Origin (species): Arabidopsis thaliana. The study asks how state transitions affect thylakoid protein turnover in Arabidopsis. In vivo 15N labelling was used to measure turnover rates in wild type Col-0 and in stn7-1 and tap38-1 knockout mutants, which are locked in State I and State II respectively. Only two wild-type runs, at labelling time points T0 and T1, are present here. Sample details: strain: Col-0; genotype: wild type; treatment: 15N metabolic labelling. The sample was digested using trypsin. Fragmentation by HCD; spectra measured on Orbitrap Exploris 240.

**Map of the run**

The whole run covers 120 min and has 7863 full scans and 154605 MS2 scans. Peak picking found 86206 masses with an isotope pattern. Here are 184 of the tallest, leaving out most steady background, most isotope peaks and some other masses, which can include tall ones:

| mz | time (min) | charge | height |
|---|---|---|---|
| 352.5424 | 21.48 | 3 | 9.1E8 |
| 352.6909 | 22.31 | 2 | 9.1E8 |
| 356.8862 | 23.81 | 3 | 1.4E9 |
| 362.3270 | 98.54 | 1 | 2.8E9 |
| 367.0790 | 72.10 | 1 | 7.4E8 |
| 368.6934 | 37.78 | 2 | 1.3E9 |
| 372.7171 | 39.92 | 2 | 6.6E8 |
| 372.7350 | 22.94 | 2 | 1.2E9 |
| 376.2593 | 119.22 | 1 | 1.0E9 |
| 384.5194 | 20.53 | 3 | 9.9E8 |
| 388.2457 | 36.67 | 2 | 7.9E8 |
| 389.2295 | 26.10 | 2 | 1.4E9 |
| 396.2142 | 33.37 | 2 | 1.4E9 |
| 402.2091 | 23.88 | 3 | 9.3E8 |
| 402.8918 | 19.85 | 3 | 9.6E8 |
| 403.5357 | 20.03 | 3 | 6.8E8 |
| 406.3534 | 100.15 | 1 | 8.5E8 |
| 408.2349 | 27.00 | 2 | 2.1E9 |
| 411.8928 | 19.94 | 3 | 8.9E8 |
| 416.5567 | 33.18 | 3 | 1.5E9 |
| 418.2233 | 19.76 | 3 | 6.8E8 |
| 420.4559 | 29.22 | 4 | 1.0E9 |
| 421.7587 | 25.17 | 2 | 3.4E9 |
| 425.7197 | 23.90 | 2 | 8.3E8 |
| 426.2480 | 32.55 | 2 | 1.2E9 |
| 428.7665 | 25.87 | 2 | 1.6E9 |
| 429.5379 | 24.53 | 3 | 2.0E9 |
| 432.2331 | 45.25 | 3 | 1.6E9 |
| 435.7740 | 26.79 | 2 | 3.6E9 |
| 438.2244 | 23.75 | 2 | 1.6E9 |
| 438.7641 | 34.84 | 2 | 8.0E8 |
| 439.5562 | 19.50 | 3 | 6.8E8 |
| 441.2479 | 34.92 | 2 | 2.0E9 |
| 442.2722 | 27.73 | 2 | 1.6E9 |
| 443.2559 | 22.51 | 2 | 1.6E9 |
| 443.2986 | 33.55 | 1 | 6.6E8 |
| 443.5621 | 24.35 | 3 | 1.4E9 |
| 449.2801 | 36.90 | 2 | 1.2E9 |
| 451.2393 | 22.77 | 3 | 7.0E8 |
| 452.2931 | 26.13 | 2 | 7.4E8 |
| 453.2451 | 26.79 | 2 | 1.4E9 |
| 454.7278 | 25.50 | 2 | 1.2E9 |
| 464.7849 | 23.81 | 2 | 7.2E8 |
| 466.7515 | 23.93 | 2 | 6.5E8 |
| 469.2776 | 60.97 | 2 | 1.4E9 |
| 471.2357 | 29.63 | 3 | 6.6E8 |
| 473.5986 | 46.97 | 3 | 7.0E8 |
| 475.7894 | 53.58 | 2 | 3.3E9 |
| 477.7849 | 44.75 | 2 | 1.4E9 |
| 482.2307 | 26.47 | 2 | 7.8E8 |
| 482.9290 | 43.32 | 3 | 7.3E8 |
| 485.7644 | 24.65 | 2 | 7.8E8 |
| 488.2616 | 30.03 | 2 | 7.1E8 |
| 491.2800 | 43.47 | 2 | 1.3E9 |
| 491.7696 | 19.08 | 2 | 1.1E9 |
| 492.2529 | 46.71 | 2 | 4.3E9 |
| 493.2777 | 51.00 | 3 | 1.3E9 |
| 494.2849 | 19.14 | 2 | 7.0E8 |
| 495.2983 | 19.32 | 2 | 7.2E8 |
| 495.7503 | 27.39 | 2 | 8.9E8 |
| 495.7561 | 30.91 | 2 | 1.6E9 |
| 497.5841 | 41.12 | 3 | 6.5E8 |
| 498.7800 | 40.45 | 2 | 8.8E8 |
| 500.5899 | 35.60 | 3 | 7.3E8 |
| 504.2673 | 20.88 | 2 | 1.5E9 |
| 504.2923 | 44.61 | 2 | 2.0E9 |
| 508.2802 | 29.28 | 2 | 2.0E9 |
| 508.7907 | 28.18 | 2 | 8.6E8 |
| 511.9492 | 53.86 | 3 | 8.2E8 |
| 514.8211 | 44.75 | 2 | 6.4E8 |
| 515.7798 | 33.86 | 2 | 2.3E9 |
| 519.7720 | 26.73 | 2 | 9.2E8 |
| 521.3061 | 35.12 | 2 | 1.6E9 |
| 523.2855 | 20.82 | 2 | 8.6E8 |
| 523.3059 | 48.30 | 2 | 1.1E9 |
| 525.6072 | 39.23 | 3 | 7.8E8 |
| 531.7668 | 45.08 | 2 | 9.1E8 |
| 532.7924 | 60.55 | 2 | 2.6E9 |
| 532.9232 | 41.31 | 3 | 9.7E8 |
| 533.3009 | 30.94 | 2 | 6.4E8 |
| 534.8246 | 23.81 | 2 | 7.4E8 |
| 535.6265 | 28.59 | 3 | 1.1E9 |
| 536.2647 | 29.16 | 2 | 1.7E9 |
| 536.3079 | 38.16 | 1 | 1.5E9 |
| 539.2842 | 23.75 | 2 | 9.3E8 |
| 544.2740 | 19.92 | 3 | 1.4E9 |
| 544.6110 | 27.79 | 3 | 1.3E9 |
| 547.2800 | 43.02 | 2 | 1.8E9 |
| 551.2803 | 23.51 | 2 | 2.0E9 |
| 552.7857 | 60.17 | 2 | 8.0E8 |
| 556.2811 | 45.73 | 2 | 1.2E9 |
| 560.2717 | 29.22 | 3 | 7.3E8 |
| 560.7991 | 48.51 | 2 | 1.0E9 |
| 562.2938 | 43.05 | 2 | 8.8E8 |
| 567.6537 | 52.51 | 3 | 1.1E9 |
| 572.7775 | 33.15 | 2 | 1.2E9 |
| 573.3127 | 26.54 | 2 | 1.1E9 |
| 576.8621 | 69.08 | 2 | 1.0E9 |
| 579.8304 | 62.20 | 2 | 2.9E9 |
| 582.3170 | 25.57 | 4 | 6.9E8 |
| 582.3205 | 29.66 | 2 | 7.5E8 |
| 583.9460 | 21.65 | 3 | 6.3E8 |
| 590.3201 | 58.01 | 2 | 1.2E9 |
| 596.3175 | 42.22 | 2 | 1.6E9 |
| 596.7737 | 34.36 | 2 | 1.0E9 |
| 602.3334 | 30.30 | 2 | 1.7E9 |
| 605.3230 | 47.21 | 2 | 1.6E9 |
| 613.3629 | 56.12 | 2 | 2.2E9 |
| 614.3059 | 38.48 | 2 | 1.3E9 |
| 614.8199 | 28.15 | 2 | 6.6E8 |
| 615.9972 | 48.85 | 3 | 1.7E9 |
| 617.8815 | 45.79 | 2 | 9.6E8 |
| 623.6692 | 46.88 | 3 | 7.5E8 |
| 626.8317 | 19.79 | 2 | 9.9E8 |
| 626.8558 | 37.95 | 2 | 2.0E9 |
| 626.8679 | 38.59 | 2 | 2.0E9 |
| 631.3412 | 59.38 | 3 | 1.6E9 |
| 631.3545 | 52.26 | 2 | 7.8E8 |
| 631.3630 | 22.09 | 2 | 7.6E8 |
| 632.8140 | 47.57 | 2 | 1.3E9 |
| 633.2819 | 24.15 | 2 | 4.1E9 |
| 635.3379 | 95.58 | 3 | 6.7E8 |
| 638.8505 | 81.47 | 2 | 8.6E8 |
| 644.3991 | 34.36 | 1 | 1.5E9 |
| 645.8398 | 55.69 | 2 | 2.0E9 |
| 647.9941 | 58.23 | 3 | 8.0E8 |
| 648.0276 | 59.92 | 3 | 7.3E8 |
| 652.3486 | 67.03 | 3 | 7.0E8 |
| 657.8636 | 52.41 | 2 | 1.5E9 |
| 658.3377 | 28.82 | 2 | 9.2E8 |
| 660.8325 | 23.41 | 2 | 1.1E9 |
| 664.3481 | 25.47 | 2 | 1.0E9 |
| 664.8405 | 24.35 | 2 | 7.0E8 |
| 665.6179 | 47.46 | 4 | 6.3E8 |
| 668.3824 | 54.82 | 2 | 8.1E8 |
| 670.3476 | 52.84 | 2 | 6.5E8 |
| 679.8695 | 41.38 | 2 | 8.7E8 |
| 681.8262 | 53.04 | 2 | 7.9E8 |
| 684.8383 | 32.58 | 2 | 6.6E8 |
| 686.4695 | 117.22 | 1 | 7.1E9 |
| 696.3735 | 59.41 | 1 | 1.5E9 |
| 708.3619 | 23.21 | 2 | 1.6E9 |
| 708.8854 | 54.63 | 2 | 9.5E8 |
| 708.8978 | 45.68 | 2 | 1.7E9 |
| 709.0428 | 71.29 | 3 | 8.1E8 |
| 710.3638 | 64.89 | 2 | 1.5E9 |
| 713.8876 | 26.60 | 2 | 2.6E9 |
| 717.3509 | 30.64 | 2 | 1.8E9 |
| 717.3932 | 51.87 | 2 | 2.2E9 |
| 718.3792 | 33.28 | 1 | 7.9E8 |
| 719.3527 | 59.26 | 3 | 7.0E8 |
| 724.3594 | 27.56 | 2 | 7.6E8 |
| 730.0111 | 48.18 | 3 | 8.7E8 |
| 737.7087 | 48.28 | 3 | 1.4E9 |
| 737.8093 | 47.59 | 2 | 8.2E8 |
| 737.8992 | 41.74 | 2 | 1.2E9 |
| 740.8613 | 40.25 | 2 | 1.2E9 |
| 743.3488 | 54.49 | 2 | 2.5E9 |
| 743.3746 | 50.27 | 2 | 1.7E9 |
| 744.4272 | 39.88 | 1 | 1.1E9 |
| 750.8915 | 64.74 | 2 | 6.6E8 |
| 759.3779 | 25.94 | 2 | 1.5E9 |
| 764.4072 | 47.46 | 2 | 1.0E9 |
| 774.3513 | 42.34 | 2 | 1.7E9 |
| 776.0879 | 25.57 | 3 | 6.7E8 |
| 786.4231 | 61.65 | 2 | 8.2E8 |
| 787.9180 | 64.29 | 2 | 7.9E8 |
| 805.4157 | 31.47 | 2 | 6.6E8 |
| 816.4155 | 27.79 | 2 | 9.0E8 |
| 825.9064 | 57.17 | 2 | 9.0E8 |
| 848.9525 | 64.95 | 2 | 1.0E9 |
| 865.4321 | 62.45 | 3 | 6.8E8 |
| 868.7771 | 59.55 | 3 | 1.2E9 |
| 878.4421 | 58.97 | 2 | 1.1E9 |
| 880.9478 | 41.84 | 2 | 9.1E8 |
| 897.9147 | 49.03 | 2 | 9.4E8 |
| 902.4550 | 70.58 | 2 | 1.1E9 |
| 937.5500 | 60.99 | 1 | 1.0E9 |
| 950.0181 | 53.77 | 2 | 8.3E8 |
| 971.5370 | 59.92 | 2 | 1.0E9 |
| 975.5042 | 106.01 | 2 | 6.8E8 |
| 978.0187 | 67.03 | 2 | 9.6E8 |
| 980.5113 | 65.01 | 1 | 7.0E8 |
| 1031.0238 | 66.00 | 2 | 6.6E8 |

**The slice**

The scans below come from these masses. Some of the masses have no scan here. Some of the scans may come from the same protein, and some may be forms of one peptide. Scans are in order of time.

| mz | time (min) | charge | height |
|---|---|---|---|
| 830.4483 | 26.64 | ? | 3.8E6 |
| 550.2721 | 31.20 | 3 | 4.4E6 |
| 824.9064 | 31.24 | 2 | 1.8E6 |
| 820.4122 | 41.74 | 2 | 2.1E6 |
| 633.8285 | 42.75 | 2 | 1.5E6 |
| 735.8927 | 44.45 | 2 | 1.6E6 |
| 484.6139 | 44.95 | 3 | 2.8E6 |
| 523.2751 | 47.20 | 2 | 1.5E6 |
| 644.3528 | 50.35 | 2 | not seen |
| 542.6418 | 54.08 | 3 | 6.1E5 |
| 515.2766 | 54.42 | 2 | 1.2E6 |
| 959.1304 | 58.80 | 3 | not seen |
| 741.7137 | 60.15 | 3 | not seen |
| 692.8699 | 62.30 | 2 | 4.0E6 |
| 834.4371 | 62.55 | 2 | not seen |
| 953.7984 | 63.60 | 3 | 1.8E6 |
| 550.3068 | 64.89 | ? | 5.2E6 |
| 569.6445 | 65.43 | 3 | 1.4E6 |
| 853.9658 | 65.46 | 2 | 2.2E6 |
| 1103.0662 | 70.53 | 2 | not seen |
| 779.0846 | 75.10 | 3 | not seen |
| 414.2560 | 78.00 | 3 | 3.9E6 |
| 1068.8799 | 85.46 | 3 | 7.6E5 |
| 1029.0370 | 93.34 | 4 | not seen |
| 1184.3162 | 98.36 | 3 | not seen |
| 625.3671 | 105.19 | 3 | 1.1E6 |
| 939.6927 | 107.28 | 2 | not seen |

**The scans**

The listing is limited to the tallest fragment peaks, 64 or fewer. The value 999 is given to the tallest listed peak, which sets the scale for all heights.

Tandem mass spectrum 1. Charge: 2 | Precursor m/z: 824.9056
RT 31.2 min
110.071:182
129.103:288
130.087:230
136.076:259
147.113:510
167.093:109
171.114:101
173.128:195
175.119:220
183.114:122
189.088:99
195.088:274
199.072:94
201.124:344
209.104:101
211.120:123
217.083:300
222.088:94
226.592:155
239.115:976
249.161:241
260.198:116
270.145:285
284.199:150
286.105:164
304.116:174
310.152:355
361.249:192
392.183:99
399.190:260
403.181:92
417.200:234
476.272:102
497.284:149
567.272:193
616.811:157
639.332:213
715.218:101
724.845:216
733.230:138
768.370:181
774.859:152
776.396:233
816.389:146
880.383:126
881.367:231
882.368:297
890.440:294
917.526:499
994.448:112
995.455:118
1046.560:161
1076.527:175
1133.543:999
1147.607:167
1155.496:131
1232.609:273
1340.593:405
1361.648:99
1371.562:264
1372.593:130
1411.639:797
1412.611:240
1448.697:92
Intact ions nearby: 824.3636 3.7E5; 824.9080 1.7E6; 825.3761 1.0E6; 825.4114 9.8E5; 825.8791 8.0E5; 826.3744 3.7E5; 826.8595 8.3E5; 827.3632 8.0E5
Match: LSSEVGWNHYDTIK, 99%
Protein: Large ribosomal subunit protein uL13z (RPL13AA, Q9SFU1) (or a close relative)
Annotation: imm. H at 110.071 | y_1-H2O+ at 129.103 | y_1-NH3+ at 130.087 | imm. Y at 136.076 | y_1+ at 147.113 | a_2+ at 173.128 | b_2-H2O+ at 183.114 | internal SE-CO at 189.088 | internal SE-H2O at 199.072 | b_2+ at 201.124 | internal SE at 217.083 | y_2+ at 260.198 | b_3-H2O+ at 270.145 | internal SSE-H2O at 286.105 | internal SSE at 304.116 | y_3+ at 361.249 | b_4-H2O+ at 399.190 | internal SSEV at 403.181 | b_4+ at 417.200 | y_4+ at 476.272 | y_9++ at 567.272 | y_10++ at 616.811 | y_5+ at 639.332 | y_12++ at 724.845 | y_13++ at 768.370 | y_6+ at 776.396 | precursor-NH3++ at 816.389 | y_7+ at 890.440 | y_8+ at 1076.527 | y_9+ at 1133.543 | y_10+ at 1232.609 | y_11+ at 1361.648 | b_12-NH3+ at 1372.593 | y_12+ at 1448.697

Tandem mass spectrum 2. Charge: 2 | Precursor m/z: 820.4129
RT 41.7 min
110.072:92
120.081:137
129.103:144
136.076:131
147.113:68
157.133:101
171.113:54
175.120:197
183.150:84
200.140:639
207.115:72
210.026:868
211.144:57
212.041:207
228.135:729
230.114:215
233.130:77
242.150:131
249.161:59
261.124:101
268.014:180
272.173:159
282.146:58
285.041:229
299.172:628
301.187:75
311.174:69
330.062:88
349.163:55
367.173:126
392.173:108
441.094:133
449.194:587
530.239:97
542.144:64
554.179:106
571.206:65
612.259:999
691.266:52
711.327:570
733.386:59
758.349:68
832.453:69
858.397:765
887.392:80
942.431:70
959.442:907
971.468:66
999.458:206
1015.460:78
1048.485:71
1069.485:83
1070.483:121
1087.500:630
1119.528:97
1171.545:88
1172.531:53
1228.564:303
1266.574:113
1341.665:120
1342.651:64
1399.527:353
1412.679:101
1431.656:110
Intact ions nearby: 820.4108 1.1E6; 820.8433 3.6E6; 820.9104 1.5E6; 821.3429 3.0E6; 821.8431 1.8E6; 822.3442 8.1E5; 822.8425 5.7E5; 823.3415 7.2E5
Match: NIAIGGVQEEVYHPN, 99%
Protein: Aquaporin TIP1-2 (TIP1-2, Q41963)
Annotation: imm. H at 110.072 | imm. Y at 136.076 | a_2+ at 200.140 | b_2+ at 228.135 | y_2+ at 230.114 | internal AIG at 242.150 | b_3-NH3+ at 282.146 | b_3+ at 299.172 | y_3-H2O+ at 349.163 | y_3+ at 367.173 | y_4+ at 530.239 | y_6+ at 758.349 | y_7+ at 887.392 | y_8+ at 1015.460 | y_10+ at 1171.545 | y_11+ at 1228.564 | y_12+ at 1341.665 | y_13+ at 1412.679

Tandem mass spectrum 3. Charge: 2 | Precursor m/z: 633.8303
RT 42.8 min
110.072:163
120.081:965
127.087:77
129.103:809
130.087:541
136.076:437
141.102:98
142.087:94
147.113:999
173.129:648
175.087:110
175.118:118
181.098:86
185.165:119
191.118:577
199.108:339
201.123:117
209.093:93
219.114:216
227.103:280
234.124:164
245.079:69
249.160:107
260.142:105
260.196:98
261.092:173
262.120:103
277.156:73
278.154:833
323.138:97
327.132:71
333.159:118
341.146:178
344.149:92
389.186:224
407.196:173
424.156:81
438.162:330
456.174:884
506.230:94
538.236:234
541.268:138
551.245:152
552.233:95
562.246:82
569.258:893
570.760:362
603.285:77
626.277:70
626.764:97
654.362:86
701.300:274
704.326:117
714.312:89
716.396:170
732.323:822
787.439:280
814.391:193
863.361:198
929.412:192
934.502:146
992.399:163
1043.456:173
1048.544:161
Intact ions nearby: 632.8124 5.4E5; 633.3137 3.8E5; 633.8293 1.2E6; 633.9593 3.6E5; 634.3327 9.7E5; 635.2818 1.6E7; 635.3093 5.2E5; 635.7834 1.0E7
Match: AFNFADNQVLK, 99%
Protein: Probable xyloglucan 6-xylosyltransferase 3 (XXT3, Q9LF80) (or a close relative)
Annotation: imm. F at 120.081 | y_1-H2O+ at 129.103 | y_1-NH3+ at 130.087 | y_1+ at 147.113 | a_2+ at 191.118 | b_2+ at 219.114 | y_2+ at 260.196 | b_3+ at 333.159 | y_6+ at 716.396 | y_7+ at 787.439 | y_8+ at 934.502 | y_9+ at 1048.544

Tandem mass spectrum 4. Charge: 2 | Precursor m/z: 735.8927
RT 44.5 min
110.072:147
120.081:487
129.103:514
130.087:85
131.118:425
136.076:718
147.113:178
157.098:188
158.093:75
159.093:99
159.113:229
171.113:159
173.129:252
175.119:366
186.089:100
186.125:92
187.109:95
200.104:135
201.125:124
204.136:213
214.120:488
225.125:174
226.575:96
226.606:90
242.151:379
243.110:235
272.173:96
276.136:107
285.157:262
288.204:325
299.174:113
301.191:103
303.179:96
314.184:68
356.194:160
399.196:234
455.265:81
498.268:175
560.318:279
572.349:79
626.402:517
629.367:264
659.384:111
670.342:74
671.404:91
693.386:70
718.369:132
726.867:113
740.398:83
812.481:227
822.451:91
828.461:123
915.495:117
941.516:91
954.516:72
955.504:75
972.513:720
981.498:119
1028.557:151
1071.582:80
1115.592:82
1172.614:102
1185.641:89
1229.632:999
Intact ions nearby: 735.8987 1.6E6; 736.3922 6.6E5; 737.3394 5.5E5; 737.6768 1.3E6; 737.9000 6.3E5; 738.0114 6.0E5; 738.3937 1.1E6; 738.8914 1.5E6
Match: LQGGSSEWPILQR, 99%
Protein: F14L17.3 protein (F14L17.3, Q9M9T5)
Annotation: y_1-NH3+ at 158.093 | imm. W at 159.093 | y_1+ at 175.119 | b_2-NH3+ at 225.125 | b_2+ at 242.151 | internal QGG at 243.110 | b_3+ at 299.174 | y_2+ at 303.179 | b_4+ at 356.194 | y_5+ at 626.402 | y_12-H2O++ at 670.342 | y_6+ at 812.481 | y_7+ at 941.516 | y_8+ at 1028.557 | y_9+ at 1115.592 | y_10+ at 1172.614 | y_11+ at 1229.632

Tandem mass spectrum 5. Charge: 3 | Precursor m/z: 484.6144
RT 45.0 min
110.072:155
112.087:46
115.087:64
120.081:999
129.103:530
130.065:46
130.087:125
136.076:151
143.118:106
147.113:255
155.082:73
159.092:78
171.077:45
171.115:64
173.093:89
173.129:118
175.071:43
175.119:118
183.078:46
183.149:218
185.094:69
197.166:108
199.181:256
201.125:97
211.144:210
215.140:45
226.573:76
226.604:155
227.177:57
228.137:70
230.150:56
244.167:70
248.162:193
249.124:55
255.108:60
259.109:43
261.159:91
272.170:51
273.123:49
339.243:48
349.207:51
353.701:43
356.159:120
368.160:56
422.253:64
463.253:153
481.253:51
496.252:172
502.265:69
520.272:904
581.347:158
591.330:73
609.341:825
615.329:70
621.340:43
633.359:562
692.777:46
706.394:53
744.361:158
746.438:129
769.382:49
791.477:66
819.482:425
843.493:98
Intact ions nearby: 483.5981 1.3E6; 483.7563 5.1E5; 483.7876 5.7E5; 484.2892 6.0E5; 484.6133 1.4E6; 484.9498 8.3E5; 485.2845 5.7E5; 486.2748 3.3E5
Match: KYGFLPLIGGGTTK, 99%
Protein: NADH dehydrogenase [ubiquinone] 1 alpha subcomplex subunit 9, mitochondrial (At2g20360, Q9SK66)
Annotation: imm. F at 120.081 | y_1-H2O+ at 129.103 | y_1-NH3+ at 130.087 | imm. Y at 136.076 | internal IG-CO at 143.118 | y_1+ at 147.113 | internal IG at 171.115 | internal LP-CO at 183.149 | internal LI-CO at 199.181 | internal LP at 211.144 | internal LI at 227.177 | internal IGG at 228.137 | y_2-H2O+ at 230.150 | y_2+ at 248.162 | internal FL at 261.159 | y_3+ at 349.207 | b_6++ at 353.701 | internal YGF at 368.160 | y_9++ at 422.253 | y_5+ at 463.253 | b_4+ at 496.252 | y_6-H2O+ at 502.265 | y_6+ at 520.272 | a_5+ at 581.347 | b_5-H2O+ at 591.330 | b_5+ at 609.341 | y_7+ at 633.359 | b_6+ at 706.394 | y_8+ at 746.438 | b_7+ at 819.482 | y_9+ at 843.493

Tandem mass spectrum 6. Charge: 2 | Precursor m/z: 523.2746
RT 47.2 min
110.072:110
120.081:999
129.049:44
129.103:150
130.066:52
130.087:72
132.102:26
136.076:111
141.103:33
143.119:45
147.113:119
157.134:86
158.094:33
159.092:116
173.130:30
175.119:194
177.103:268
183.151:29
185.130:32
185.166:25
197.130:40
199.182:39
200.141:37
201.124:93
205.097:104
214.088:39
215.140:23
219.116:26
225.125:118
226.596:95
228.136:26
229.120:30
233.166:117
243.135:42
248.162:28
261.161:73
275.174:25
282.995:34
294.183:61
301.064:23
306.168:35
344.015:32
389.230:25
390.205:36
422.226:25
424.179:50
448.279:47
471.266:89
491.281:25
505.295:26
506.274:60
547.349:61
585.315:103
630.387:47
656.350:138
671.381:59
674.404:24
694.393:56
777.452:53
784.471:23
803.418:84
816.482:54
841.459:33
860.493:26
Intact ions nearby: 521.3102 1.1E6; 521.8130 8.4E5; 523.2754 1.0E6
Match: GFFM[Oxidation]VSLTK, 99%
Protein: F14L17.3 protein (F14L17.3, Q9M9T5)
Annotation: imm. F at 120.081 | y_1-H2O+ at 129.103 | y_1-NH3+ at 130.087 | y_1+ at 147.113 | a_2+ at 177.103 | b_2+ at 205.097 | y_2+ at 248.162 | y_4+ at 448.279 | precursor-CH4SO++ at 491.281 | y_5+ at 547.349 | y_6-CH4SO+ at 630.387 | y_6+ at 694.393 | y_7-CH4SO+ at 777.452 | y_7+ at 841.459

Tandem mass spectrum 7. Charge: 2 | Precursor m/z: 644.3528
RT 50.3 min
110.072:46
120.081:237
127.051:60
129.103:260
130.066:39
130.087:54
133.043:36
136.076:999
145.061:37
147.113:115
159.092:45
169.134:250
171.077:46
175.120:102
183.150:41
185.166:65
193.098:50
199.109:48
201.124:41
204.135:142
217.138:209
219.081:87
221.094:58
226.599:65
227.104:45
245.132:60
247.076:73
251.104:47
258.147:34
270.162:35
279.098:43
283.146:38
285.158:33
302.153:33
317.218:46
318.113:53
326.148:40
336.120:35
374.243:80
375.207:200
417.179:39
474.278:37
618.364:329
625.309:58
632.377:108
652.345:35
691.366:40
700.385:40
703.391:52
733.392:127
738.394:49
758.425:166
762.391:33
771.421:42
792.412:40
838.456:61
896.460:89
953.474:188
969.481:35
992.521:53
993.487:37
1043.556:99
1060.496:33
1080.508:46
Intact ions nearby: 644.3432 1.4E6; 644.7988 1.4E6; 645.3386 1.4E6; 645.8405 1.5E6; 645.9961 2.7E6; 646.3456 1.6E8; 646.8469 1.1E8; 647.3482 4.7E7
Match: LMGDLGQVVPMK, 90%
Protein: NADH dehydrogenase [ubiquinone] 1 alpha subcomplex subunit 9, mitochondrial (At2g20360, Q9SK66)
Annotation: y_1-H2O+ at 129.103 | y_1-NH3+ at 130.087 | y_1+ at 147.113 | a_2+ at 217.138 | b_2+ at 245.132 | b_3+ at 302.153 | y_3+ at 375.207 | b_4+ at 417.179 | y_4+ at 474.278 | y_7+ at 758.425 | b_9-NH3+ at 896.460 | b_10-H2O+ at 992.521 | y_10+ at 1043.556
Likely co-fragmented peptide: TSHLWILSGGSC[Carbamidomethyl]GSSLIR (3+), giving y_1+ at 175.120 | b_3+ at 326.148 | b_5+ at 625.309 | y_6+ at 632.377 | b_6+ at 738.394 | y_11+ at 1080.508

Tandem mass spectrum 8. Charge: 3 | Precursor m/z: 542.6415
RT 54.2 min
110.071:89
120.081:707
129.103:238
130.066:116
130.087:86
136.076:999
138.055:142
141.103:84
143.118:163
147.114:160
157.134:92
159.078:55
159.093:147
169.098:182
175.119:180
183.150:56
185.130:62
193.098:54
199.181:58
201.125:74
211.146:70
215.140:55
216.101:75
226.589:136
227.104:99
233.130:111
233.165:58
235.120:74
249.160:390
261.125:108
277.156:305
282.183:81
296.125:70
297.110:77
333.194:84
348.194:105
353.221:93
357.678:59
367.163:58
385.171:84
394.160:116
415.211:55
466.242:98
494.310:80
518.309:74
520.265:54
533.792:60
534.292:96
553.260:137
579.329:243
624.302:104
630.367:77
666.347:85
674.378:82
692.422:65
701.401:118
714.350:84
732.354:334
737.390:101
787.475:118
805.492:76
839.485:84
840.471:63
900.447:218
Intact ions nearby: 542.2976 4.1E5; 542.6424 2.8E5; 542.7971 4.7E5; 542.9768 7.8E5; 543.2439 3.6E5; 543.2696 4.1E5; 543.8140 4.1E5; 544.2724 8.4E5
Match: LKGYPVEFLIQYR, 99%
Protein: NADH dehydrogenase [ubiquinone] 1 alpha subcomplex subunit 9, mitochondrial (At2g20360, Q9SK66)
Annotation: imm. F at 120.081 | imm. Y at 136.076 | b_3-H2O++ at 141.103 | y_1+ at 175.119 | b_3-NH3+ at 282.183 | y_3+ at 466.242 | y_8++ at 534.292 | y_4+ at 579.329 | y_5+ at 692.422 | y_6+ at 839.485

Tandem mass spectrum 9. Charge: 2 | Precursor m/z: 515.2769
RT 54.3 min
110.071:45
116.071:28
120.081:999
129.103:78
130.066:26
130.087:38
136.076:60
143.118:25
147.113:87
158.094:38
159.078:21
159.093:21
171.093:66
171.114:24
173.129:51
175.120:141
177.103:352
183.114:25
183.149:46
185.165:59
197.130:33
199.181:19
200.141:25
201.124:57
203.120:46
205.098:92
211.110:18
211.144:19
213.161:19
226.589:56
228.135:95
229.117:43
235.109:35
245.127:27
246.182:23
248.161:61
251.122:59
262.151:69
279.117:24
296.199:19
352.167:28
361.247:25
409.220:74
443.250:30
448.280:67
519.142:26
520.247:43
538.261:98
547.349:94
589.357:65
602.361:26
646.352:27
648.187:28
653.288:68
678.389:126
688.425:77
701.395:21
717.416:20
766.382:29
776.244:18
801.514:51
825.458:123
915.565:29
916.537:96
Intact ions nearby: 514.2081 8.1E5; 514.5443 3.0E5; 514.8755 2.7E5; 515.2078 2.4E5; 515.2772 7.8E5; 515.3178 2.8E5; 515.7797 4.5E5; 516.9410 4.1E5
Compared with scan 6, this peptide measures about 16.00 Da lighter. Recurring here: that scan's b_2+, y_1+, y_2+, y_4+ and y_5+. Shifted by that mass: that scan's y_6+ to 678.389, y_7+ to 825.458.
Match: GFFMVSLTK, 99%
Protein: F14L17.3 protein (F14L17.3, Q9M9T5)
Annotation: imm. F at 120.081 | y_1-H2O+ at 129.103 | y_1-NH3+ at 130.087 | y_1+ at 147.113 | internal SL-CO at 173.129 | a_2+ at 177.103 | internal SL-H2O at 183.114 | internal SL at 201.124 | b_2+ at 205.098 | y_2+ at 248.161 | internal FM-CO at 251.122 | internal FM at 279.117 | b_3+ at 352.167 | y_3+ at 361.247 | y_4+ at 448.280 | y_5+ at 547.349 | y_6+ at 678.389 | y_7+ at 825.458

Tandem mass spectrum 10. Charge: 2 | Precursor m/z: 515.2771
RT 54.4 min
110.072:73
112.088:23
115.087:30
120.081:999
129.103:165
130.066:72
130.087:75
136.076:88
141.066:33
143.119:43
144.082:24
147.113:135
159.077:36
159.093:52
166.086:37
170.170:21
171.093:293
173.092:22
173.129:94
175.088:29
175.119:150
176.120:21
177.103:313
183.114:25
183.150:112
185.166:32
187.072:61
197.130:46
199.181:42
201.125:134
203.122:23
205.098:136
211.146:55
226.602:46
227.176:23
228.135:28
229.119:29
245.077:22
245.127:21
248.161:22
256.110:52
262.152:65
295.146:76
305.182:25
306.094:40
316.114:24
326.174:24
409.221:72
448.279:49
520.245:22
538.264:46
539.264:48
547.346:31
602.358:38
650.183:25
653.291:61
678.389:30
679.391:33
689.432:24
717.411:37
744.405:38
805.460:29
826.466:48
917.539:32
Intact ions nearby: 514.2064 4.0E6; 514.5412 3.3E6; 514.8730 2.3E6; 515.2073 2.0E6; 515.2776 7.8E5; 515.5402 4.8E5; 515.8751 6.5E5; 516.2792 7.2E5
The same precursor as scan 9 and at about the same time. Shared peaks include scan 9's b_2+, y_1+, y_2+, y_4+, y_5+ and y_6+.
Match: GFFMVSLTK, 99%
Protein: F14L17.3 protein (F14L17.3, Q9M9T5)
Annotation: imm. F at 120.081 | y_1-H2O+ at 129.103 | y_1-NH3+ at 130.087 | y_1+ at 147.113 | a_2+ at 177.103 | b_2+ at 205.098 | y_2+ at 248.161 | y_4+ at 448.279 | y_5+ at 547.346 | y_6+ at 678.389

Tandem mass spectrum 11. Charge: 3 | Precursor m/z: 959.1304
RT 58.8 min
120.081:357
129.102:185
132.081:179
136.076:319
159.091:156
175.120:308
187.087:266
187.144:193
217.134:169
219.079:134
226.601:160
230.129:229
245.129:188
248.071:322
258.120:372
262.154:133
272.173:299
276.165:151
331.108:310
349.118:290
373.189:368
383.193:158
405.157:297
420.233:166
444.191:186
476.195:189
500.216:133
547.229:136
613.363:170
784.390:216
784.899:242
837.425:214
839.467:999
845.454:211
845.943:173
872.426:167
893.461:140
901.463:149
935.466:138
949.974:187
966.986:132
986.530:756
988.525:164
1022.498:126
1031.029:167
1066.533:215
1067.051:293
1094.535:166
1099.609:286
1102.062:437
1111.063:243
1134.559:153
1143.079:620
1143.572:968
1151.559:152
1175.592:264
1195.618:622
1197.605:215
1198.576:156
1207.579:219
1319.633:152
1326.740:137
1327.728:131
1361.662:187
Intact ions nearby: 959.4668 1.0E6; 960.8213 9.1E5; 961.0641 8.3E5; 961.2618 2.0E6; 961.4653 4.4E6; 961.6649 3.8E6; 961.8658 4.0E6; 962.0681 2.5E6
Match: SC[Carbamidomethyl]TIEPEC[Carbamidomethyl]IIGQHSILM[Oxidation]EGSLVETR, 90%
Protein: Gamma carbonic anhydrase-like 1, mitochondrial (GAMMACAL1, Q9FMV1) (or a close relative)
Annotation: y_1+ at 175.120 | b_2+ at 248.071 | y_2+ at 276.165 | b_3-H2O+ at 331.108 | b_3+ at 349.118 | b_4-H2O+ at 444.191 | y_16++ at 893.461 | y_19++ at 1094.535 | y_20-CH4SO++ at 1111.063 | y_20-NH3++ at 1134.559 | y_20++ at 1143.079 | y_20++ 13C at 1143.572 | y_21-CH4SO++ at 1175.592 | y_21-H2O++ at 1198.576 | y_21++ at 1207.579

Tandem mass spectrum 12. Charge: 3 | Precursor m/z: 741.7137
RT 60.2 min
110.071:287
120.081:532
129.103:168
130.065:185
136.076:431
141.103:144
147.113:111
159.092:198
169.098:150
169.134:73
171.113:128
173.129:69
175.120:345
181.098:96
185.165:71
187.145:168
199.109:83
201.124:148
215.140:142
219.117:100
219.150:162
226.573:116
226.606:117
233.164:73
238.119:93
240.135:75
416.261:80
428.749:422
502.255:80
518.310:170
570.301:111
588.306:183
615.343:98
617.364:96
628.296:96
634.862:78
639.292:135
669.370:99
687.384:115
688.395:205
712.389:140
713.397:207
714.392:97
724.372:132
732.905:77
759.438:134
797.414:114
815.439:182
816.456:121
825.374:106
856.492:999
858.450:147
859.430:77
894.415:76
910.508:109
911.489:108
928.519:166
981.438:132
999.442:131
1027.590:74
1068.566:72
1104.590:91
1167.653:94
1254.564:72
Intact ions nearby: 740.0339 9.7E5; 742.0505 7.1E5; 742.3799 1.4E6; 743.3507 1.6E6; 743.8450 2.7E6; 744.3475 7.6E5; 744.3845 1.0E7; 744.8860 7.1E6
Match: C[Carbamidomethyl]VVHAAWSSPTGLPAATIIDR as its M+1 isotope, 85%
Protein: Gamma carbonic anhydrase-like 1, mitochondrial (GAMMACAL1, Q9FMV1)
Annotation: imm. H at 110.071 | imm. W at 159.092 | y_1+ at 175.120 | internal PAA at 240.135 | y_8++ at 428.749 | y_5+ at 617.364 | y_6+ at 688.395 | y_7+ at 759.438 | y_8+ at 856.492

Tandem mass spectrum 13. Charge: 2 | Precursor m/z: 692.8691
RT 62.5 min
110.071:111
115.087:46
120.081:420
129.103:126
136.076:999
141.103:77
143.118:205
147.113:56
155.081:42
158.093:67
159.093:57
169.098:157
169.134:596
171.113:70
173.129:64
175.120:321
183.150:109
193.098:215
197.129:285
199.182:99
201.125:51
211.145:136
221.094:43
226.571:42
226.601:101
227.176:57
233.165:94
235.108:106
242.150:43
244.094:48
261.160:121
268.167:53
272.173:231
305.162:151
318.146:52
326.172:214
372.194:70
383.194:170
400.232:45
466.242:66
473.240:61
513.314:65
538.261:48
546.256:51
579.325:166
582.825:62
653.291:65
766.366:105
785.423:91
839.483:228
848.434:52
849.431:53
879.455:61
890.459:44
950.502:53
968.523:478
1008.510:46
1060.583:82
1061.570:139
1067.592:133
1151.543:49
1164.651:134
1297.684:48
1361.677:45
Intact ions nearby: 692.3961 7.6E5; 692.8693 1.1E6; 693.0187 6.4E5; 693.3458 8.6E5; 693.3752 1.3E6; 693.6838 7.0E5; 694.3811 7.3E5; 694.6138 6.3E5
Against scan 8, this peptide measures about 241.18 Da lighter. Shared peaks include scan 8's y_1+, y_3+, y_4+ and y_6+.
Match: GYPVEFLIQYR, 99%
Protein: NADH dehydrogenase [ubiquinone] 1 alpha subcomplex subunit 9, mitochondrial (At2g20360, Q9SK66)
Annotation: imm. F at 120.081 | imm. Y at 136.076 | y_1-NH3+ at 158.093 | internal PV-CO at 169.134 | y_1+ at 175.120 | a_2+ at 193.098 | internal PV at 197.129 | internal LI-CO at 199.182 | b_2+ at 221.094 | internal LI at 227.176 | internal FL-CO at 233.165 | internal IQ at 242.150 | internal FL at 261.160 | b_3+ at 318.146 | internal PVE at 326.172 | y_3+ at 466.242 | internal PVEF at 473.240 | b_5+ at 546.256 | y_4+ at 579.325 | y_9++ at 582.825 | y_6+ at 839.483 | y_7-H2O+ at 950.502 | y_7+ at 968.523 | y_8+ at 1067.592 | y_9+ at 1164.651
Likely co-fragmented peptide: GIYPAVDPLDSTSTM[Oxidation]LQPR (3+), giving b_2+ at 171.113 | y_2+ at 272.173 | y_3+ at 400.232 | y_4+ at 513.314 | y_7+ at 848.434 | y_10+ at 1151.543 | y_12+ at 1361.677

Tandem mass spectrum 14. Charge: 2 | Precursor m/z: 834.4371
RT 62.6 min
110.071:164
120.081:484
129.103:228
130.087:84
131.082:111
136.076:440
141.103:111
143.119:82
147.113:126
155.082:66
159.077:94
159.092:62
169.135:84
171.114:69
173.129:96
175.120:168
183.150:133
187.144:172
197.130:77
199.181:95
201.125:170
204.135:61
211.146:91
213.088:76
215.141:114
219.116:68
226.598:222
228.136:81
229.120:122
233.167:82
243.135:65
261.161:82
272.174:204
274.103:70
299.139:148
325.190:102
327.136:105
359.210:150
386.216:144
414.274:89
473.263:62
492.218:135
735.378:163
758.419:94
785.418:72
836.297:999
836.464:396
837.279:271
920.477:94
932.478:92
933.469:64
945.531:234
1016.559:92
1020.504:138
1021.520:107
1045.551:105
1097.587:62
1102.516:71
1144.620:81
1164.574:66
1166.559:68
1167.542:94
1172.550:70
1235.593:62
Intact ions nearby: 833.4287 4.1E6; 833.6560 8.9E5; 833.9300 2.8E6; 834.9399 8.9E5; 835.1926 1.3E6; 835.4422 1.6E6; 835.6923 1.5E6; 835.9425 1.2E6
Match: none found

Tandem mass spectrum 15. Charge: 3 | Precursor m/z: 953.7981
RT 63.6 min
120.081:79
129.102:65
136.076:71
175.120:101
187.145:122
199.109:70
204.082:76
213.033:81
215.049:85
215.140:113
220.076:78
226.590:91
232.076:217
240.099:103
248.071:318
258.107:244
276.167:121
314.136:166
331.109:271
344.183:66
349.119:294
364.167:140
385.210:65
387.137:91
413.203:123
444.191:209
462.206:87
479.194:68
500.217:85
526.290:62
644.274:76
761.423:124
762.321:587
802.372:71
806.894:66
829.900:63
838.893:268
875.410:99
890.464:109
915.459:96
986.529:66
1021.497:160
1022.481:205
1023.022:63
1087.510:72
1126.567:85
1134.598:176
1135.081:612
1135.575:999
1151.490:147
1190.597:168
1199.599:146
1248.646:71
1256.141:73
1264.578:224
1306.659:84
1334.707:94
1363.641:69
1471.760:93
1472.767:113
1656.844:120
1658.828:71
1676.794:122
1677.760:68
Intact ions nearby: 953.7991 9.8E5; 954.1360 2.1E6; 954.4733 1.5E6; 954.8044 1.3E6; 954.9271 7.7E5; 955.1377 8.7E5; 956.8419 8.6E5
Compared with scan 11, this peptide measures about 16.00 Da lighter. Shared peaks include scan 11's b_2+, b_3+, y_1+ and y_2+. Moved by the same mass, divided by the ion's charge: that scan's y_20++ to 1135.081, y_21++ to 1199.599.
Match: SC[Carbamidomethyl]TIEPEC[Carbamidomethyl]IIGQHSILMEGSLVETR, 99%
Protein: Gamma carbonic anhydrase-like 1, mitochondrial (GAMMACAL1, Q9FMV1) (or a close relative)
Annotation: y_1+ at 175.120 | a_2+ at 220.076 | b_2+ at 248.071 | y_2+ at 276.167 | b_3-H2O+ at 331.109 | y_6-NH3++ at 344.183 | b_3+ at 349.119 | internal PEC[Carbamidomethyl] at 387.137 | b_4-H2O+ at 444.191 | b_4+ at 462.206 | internal PEC[Carbamidomethyl]I at 500.217 | y_7+ at 761.423 | y_8+ at 890.464 | y_9+ at 1021.497 | y_20-NH3++ at 1126.567 | y_10+ at 1134.598 | y_20++ at 1135.081 | y_20++ 13C at 1135.575 | y_21-H2O++ at 1190.597 | y_21++ at 1199.599 | y_22++ at 1256.141 | y_23++ at 1306.659 | y_12+ at 1334.707 | y_13+ at 1471.760 | y_13+ 13C at 1472.767 | y_15+ at 1656.844

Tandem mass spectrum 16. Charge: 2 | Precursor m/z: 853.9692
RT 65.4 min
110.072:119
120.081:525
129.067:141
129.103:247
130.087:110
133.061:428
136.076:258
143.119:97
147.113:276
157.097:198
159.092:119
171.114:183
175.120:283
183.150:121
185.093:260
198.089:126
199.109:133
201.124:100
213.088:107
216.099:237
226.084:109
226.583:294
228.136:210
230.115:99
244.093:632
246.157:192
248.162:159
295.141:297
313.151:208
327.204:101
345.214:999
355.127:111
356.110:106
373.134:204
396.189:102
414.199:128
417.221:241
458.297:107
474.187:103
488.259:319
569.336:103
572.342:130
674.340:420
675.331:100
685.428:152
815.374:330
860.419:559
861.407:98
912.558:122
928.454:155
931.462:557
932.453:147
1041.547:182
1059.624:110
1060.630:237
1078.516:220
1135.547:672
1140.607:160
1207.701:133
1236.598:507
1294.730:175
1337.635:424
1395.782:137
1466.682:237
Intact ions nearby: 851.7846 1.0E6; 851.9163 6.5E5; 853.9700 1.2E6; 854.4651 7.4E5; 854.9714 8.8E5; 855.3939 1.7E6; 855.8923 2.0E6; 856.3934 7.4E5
Match: PSQTSFFQVLNIPTK, 99%
Protein: Large ribosomal subunit protein uL10y (RPP0B, Q42112) (or a close relative)
Annotation: imm. F at 120.081 | y_1-H2O+ at 129.103 | y_1-NH3+ at 130.087 | y_1+ at 147.113 | a_2+ at 157.097 | b_2+ at 185.093 | y_2+ at 248.162 | b_3-H2O+ at 295.141 | b_3+ at 313.151 | y_3-H2O+ at 327.204 | y_3+ at 345.214 | b_4-H2O+ at 396.189 | b_4+ at 414.199 | y_4+ at 458.297 | y_5+ at 572.342 | y_6+ at 685.428 | y_8+ at 912.558 | y_9+ at 1059.624

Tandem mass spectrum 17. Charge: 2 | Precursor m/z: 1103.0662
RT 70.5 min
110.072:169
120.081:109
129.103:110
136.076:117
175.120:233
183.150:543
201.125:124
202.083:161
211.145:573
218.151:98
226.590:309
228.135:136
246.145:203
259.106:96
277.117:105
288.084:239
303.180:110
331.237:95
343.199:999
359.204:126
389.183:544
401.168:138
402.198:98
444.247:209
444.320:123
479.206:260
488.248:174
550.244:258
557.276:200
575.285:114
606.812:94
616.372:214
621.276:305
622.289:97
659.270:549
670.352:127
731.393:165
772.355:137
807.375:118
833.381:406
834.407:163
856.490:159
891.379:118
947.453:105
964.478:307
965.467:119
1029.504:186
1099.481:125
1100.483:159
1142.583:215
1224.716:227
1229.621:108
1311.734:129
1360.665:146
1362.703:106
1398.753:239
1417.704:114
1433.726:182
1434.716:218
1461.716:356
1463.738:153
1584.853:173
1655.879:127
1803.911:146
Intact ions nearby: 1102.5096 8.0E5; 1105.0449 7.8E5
Match: C[Pyro-carbamidomethyl]VVHAAWSSPTGLPAATIIDR, 35%
Protein: Gamma carbonic anhydrase-like 1, mitochondrial (GAMMACAL1, Q9FMV1), if the peptide is right
Annotation: imm. H at 110.072 | y_1+ at 175.120 | b_4+ at 479.206 | b_5+ at 550.244 | b_6+ at 621.276 | b_7+ at 807.375 | y_8+ at 856.490 | y_12+ at 1224.716 | y_13+ at 1311.734 | y_14+ at 1398.753 | y_15+ at 1584.853 | y_16+ at 1655.879

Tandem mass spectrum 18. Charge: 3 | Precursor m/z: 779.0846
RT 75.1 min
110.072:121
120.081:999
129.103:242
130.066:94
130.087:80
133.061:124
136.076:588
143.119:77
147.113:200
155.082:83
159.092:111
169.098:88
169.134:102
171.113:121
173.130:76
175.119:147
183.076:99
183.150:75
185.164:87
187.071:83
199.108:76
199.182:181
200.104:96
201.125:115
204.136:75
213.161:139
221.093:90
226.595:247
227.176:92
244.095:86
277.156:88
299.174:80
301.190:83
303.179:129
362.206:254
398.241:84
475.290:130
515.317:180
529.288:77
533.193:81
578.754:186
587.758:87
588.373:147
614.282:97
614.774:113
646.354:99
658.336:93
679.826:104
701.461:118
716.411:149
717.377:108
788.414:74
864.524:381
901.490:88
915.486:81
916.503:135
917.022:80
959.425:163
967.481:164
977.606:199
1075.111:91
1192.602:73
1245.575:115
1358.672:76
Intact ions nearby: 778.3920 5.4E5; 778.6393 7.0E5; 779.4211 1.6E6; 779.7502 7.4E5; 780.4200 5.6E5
Match: GRPAFEADDQSALIYLLLSQK, 99%
Protein: Probable xyloglucan 6-xylosyltransferase 3 (XXT3, Q9LF80) (or a close relative)
Annotation: imm. F at 120.081 | y_1-H2O+ at 129.103 | y_1-NH3+ at 130.087 | imm. Y at 136.076 | y_1+ at 147.113 | internal PA at 169.098 | internal LS-CO at 173.130 | internal AD at 187.071 | internal LI-CO at 199.182 | internal LS at 201.125 | internal LI at 227.176 | internal DQ at 244.095 | internal IY at 277.156 | y_3+ at 362.206 | y_4+ at 475.290 | b_5+ at 529.288 | b_11-H2O++ at 578.754 | b_11++ at 587.758 | y_5+ at 588.373 | b_12-H2O++ at 614.282 | b_12-NH3++ at 614.774 | b_6+ at 658.336 | b_13++ at 679.826 | y_6+ at 701.461 | y_7+ at 864.524 | b_9+ at 959.425 | y_8+ at 977.606

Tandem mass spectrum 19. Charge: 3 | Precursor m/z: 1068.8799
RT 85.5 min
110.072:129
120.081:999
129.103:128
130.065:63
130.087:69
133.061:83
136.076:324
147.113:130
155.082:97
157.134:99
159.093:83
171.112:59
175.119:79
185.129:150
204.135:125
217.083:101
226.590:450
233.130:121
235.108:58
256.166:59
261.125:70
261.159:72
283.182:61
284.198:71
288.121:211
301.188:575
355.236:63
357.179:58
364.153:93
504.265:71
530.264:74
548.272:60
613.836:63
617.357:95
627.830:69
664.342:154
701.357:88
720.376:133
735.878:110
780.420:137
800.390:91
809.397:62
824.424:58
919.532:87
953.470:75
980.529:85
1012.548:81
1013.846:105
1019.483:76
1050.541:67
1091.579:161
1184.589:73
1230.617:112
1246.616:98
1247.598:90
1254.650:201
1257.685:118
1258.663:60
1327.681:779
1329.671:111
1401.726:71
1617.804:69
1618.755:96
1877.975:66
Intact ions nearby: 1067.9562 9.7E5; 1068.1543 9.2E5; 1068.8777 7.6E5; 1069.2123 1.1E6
Match: LAVAINHLSGDYFSEFLPYSTVYLEVEK, 99%
Protein: Gamma carbonic anhydrase-like 1, mitochondrial (GAMMACAL1, Q9FMV1)
Annotation: imm. H at 110.072 | imm. F at 120.081 | y_1-H2O+ at 129.103 | y_1-NH3+ at 130.087 | imm. Y at 136.076 | y_1+ at 147.113 | a_2+ at 157.134 | internal AV at 171.112 | b_2+ at 185.129 | internal SE at 217.083 | internal PY-CO at 233.130 | internal FS at 235.108 | internal PY at 261.125 | internal FL at 261.159 | b_3+ at 284.198 | b_4+ at 355.236 | internal FSE at 364.153 | y_4+ at 504.265 | internal PYSTV at 548.272 | y_5+ at 617.357 | b_12++ at 627.830 | y_11++ at 664.342 | b_13++ at 701.357 | b_14-H2O++ at 735.878 | y_6+ at 780.420 | b_15-H2O++ at 800.390 | b_15++ at 809.397 | b_9+ at 919.532 | y_8+ at 980.529 | y_9-NH3+ at 1050.541 | b_11+ at 1091.579 | y_10+ at 1230.617 | b_12+ at 1254.650 | y_11+ at 1327.681 | b_13+ at 1401.726 | b_15+ at 1617.804 | b_17+ at 1877.975

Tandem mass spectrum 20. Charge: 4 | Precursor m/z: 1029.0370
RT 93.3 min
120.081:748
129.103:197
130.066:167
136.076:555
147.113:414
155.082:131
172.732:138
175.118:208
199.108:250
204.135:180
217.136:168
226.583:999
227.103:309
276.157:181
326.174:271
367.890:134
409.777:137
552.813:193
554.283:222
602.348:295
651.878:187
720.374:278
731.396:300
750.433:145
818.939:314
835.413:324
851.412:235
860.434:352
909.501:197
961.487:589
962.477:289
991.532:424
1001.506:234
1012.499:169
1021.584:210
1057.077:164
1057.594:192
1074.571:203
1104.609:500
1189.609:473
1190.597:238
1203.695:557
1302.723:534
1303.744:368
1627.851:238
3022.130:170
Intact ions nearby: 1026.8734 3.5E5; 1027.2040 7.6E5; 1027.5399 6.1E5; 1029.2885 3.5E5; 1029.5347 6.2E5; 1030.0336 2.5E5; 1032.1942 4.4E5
Match: LGIRPFSYGLVVQSVYDNGSVFSPEVLDLTEDQLVEK, 90%
Protein: Large ribosomal subunit protein uL10y (RPP0B, Q42112) (or a close relative)
Annotation: imm. F at 120.081 | y_1-H2O+ at 129.103 | y_2-NH3++ at 130.066 | imm. Y at 136.076 | y_1+ at 147.113 | internal PE-CO at 199.108 | internal PE at 227.103 | y_2+ at 276.157 | internal PEV at 326.174 | b_10++ at 552.813 | internal PEVLD at 554.283 | b_11++ at 602.348 | b_12++ at 651.878 | y_6+ at 731.396 | b_14-H2O++ at 750.433 | y_7+ at 860.434 | y_8+ at 961.487 | b_9+ at 991.532 | y_9+ at 1074.571 | b_10+ at 1104.609 | y_10+ at 1189.609 | b_11+ at 1203.695 | y_14+ at 1627.851

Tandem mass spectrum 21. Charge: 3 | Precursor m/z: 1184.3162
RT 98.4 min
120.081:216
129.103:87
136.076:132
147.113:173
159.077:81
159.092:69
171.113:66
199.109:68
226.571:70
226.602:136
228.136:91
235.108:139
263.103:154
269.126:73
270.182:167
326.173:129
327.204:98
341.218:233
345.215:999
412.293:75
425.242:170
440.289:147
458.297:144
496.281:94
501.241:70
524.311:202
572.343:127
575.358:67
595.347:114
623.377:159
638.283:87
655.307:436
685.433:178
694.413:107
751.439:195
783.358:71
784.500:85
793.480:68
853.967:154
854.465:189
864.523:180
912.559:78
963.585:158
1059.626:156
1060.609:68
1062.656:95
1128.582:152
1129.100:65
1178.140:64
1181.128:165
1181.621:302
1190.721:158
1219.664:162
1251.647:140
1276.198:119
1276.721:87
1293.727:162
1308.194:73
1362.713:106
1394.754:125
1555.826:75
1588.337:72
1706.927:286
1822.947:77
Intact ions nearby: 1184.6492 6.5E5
Compared with scan 16, the neutral mass is about 1844.00 Da heavier. Recurring here: scan 16's y_1+, y_3+, y_4+, y_5+, y_6+, y_8+ and y_9+.
Match: VGLVAPIDVVVQPGNTGLDPSQTSFFQVLNIPTK, 98%
Protein: Large ribosomal subunit protein uL10y (RPP0B, Q42112) (or a close relative)
Annotation: imm. F at 120.081 | a_2+ at 129.103 | y_1+ at 147.113 | internal TG at 159.077 | internal GL at 171.113 | internal PT at 199.109 | internal VQ at 228.136 | internal SF at 235.108 | internal PGN at 269.126 | b_3+ at 270.182 | internal PID at 326.173 | y_3-H2O+ at 327.204 | internal QVL at 341.218 | y_3+ at 345.215 | a_5+ at 412.293 | internal PIDV at 425.242 | b_5+ at 440.289 | y_4+ at 458.297 | internal PIDVV at 524.311 | y_5+ at 572.343 | y_10-NH3++ at 595.347 | internal PIDVVV at 623.377 | y_6+ at 685.433 | y_7+ at 784.500 | y_15++ at 853.967 | y_15++ 13C at 854.465 | b_9+ at 864.523 | y_8+ at 912.559 | b_10+ at 963.585 | y_9+ at 1059.626 | b_11+ at 1062.656 | y_22++ at 1181.128 | y_22++ 13C at 1181.621 | b_12+ at 1190.721 | y_11-NH3+ at 1276.721 | y_11+ at 1293.727 | y_12+ at 1394.754 | y_15+ at 1706.927

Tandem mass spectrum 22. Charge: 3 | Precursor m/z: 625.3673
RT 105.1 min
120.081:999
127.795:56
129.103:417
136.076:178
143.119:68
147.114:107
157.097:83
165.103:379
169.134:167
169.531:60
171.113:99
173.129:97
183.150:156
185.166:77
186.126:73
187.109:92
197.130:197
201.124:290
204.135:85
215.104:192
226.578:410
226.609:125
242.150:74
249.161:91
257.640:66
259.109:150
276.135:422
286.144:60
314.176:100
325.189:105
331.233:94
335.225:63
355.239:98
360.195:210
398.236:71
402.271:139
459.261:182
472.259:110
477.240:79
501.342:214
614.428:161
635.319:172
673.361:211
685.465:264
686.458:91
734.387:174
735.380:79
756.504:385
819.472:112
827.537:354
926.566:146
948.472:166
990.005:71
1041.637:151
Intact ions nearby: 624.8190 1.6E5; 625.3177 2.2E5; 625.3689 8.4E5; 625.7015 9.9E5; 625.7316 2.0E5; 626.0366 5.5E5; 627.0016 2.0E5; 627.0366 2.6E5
Match: FQPVYVVDVAAAIVAALK, 99%
Protein: NADH dehydrogenase [ubiquinone] 1 alpha subcomplex subunit 9, mitochondrial (At2g20360, Q9SK66)
Annotation: imm. F at 120.081 | y_1-H2O+ at 129.103 | imm. Y at 136.076 | internal VA-CO at 143.119 | y_1+ at 147.114 | internal PV-CO at 169.134 | internal VA at 171.113 | internal VD-CO at 187.109 | internal PV at 197.130 | internal VD at 215.104 | internal VAA at 242.150 | b_2-NH3+ at 259.109 | b_2+ at 276.135 | internal QPV at 325.189 | y_3+ at 331.233 | internal PVY at 360.195 | y_4+ at 402.271 | internal PVYV at 459.261 | b_4+ at 472.259 | y_5+ at 501.342 | y_6+ at 614.428 | b_5+ at 635.319 | internal PVYVVD at 673.361 | y_7+ at 685.465 | b_6+ at 734.387 | y_8+ at 756.504 | y_9+ at 827.537 | b_8+ at 948.472 | y_11+ at 1041.637

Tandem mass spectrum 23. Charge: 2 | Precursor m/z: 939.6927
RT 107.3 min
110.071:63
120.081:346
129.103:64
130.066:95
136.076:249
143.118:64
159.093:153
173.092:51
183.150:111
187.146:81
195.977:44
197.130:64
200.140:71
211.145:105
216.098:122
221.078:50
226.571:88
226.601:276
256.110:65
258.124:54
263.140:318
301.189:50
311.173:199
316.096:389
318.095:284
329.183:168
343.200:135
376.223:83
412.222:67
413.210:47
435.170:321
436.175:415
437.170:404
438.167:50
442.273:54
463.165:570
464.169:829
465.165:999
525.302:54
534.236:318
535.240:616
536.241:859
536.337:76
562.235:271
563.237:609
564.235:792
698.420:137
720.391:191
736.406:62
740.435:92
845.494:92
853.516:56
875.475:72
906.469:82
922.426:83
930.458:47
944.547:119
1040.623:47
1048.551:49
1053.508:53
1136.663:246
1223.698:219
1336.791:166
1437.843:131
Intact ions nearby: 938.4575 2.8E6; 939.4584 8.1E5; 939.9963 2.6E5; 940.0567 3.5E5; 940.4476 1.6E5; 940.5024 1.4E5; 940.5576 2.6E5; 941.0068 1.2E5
Match: not identified
Seems to contain ions of: ITNLTLSPSVIFGYLLK (2+), giving b_3+ at 329.183 | y_6+ at 740.435 | y_7+ at 853.516 | y_11+ at 1223.698 | y_12+ at 1336.791 | y_13+ at 1437.843

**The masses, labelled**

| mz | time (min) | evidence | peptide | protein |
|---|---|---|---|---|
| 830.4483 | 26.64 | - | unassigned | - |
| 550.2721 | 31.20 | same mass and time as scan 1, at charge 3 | LSSEVGWNHYDTIK | RPL13AA (or a close relative) |
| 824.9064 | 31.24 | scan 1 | LSSEVGWNHYDTIK | RPL13AA (or a close relative) |
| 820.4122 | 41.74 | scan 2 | NIAIGGVQEEVYHPN | TIP1-2 |
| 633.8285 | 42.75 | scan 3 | AFNFADNQVLK | XXT3 (or a close relative) |
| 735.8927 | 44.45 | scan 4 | LQGGSSEWPILQR | F14L17.3 |
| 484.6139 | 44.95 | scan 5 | KYGFLPLIGGGTTK | At2g20360 |
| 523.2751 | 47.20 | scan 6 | GFFM[Oxidation]VSLTK | F14L17.3 |
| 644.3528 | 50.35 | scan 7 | LMGDLGQVVPMK | At2g20360 |
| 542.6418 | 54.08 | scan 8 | LKGYPVEFLIQYR | At2g20360 |
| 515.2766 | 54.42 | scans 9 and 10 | GFFMVSLTK | F14L17.3 |
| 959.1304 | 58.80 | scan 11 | SC[Carbamidomethyl]TIEPEC[Carbamidomethyl]IIGQHSILM[Oxidation]EGSLVETR | GAMMACAL1 (or a close relative) |
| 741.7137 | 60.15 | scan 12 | C[Carbamidomethyl]VVHAAWSSPTGLPAATIIDR as its M+1 isotope | GAMMACAL1 |
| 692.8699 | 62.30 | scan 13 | GYPVEFLIQYR | At2g20360 |
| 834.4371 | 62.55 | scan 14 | unassigned | - |
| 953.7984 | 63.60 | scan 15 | SC[Carbamidomethyl]TIEPEC[Carbamidomethyl]IIGQHSILMEGSLVETR | GAMMACAL1 (or a close relative) |
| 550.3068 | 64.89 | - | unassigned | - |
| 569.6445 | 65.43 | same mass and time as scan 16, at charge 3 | PSQTSFFQVLNIPTK | RPP0B (or a close relative) |
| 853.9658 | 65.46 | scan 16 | PSQTSFFQVLNIPTK | RPP0B (or a close relative) |
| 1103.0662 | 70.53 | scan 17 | C[Pyro-carbamidomethyl]VVHAAWSSPTGLPAATIIDR (only a guess) | GAMMACAL1, if the peptide is right |
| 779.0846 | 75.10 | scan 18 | GRPAFEADDQSALIYLLLSQK | XXT3 (or a close relative) |
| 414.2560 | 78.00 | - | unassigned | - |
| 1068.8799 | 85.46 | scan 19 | LAVAINHLSGDYFSEFLPYSTVYLEVEK | GAMMACAL1 |
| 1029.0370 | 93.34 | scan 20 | LGIRPFSYGLVVQSVYDNGSVFSPEVLDLTEDQLVEK | RPP0B (or a close relative) |
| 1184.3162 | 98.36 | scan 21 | VGLVAPIDVVVQPGNTGLDPSQTSFFQVLNIPTK | RPP0B (or a close relative) |
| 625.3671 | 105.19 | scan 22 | FQPVYVVDVAAAIVAALK | At2g20360 |
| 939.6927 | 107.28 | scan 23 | unassigned | - |

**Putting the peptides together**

- Scans 3 and 18: 2 peptides of Probable xyloglucan 6-xylosyltransferase 3 (XXT3, Q9LF80). These scans cover residues 310-330 and 402-412 of its 457 residues. Each could also come from a close relative.
- Scans 4, 6, 9 and 10: 2 peptides of F14L17.3 protein (F14L17.3, Q9M9T5). These scans cover residues 73-85 and 266-274 of its 354 residues.
- Scans 5, 7, 8, 13 and 22: 5 peptides of NADH dehydrogenase [ubiquinone] 1 alpha subcomplex subunit 9, mitochondrial (At2g20360, Q9SK66). These scans cover residues 111-122, 239-270 and 370-382 of its 402 residues.
- Scans 11, 12, 15 and 19: 3 peptides of Gamma carbonic anhydrase-like 1, mitochondrial (GAMMACAL1, Q9FMV1). These scans cover residues 117-137, 149-173 and 216-243 of its 252 residues. 1 of the peptides could also come from a close relative. Scan 17 may belong here too.
- Scans 16, 20 and 21: 3 peptides of Large ribosomal subunit protein uL10y (RPP0B, Q42112). These scans cover residues 115-148 and 180-216 of its 320 residues. Each could also come from a close relative.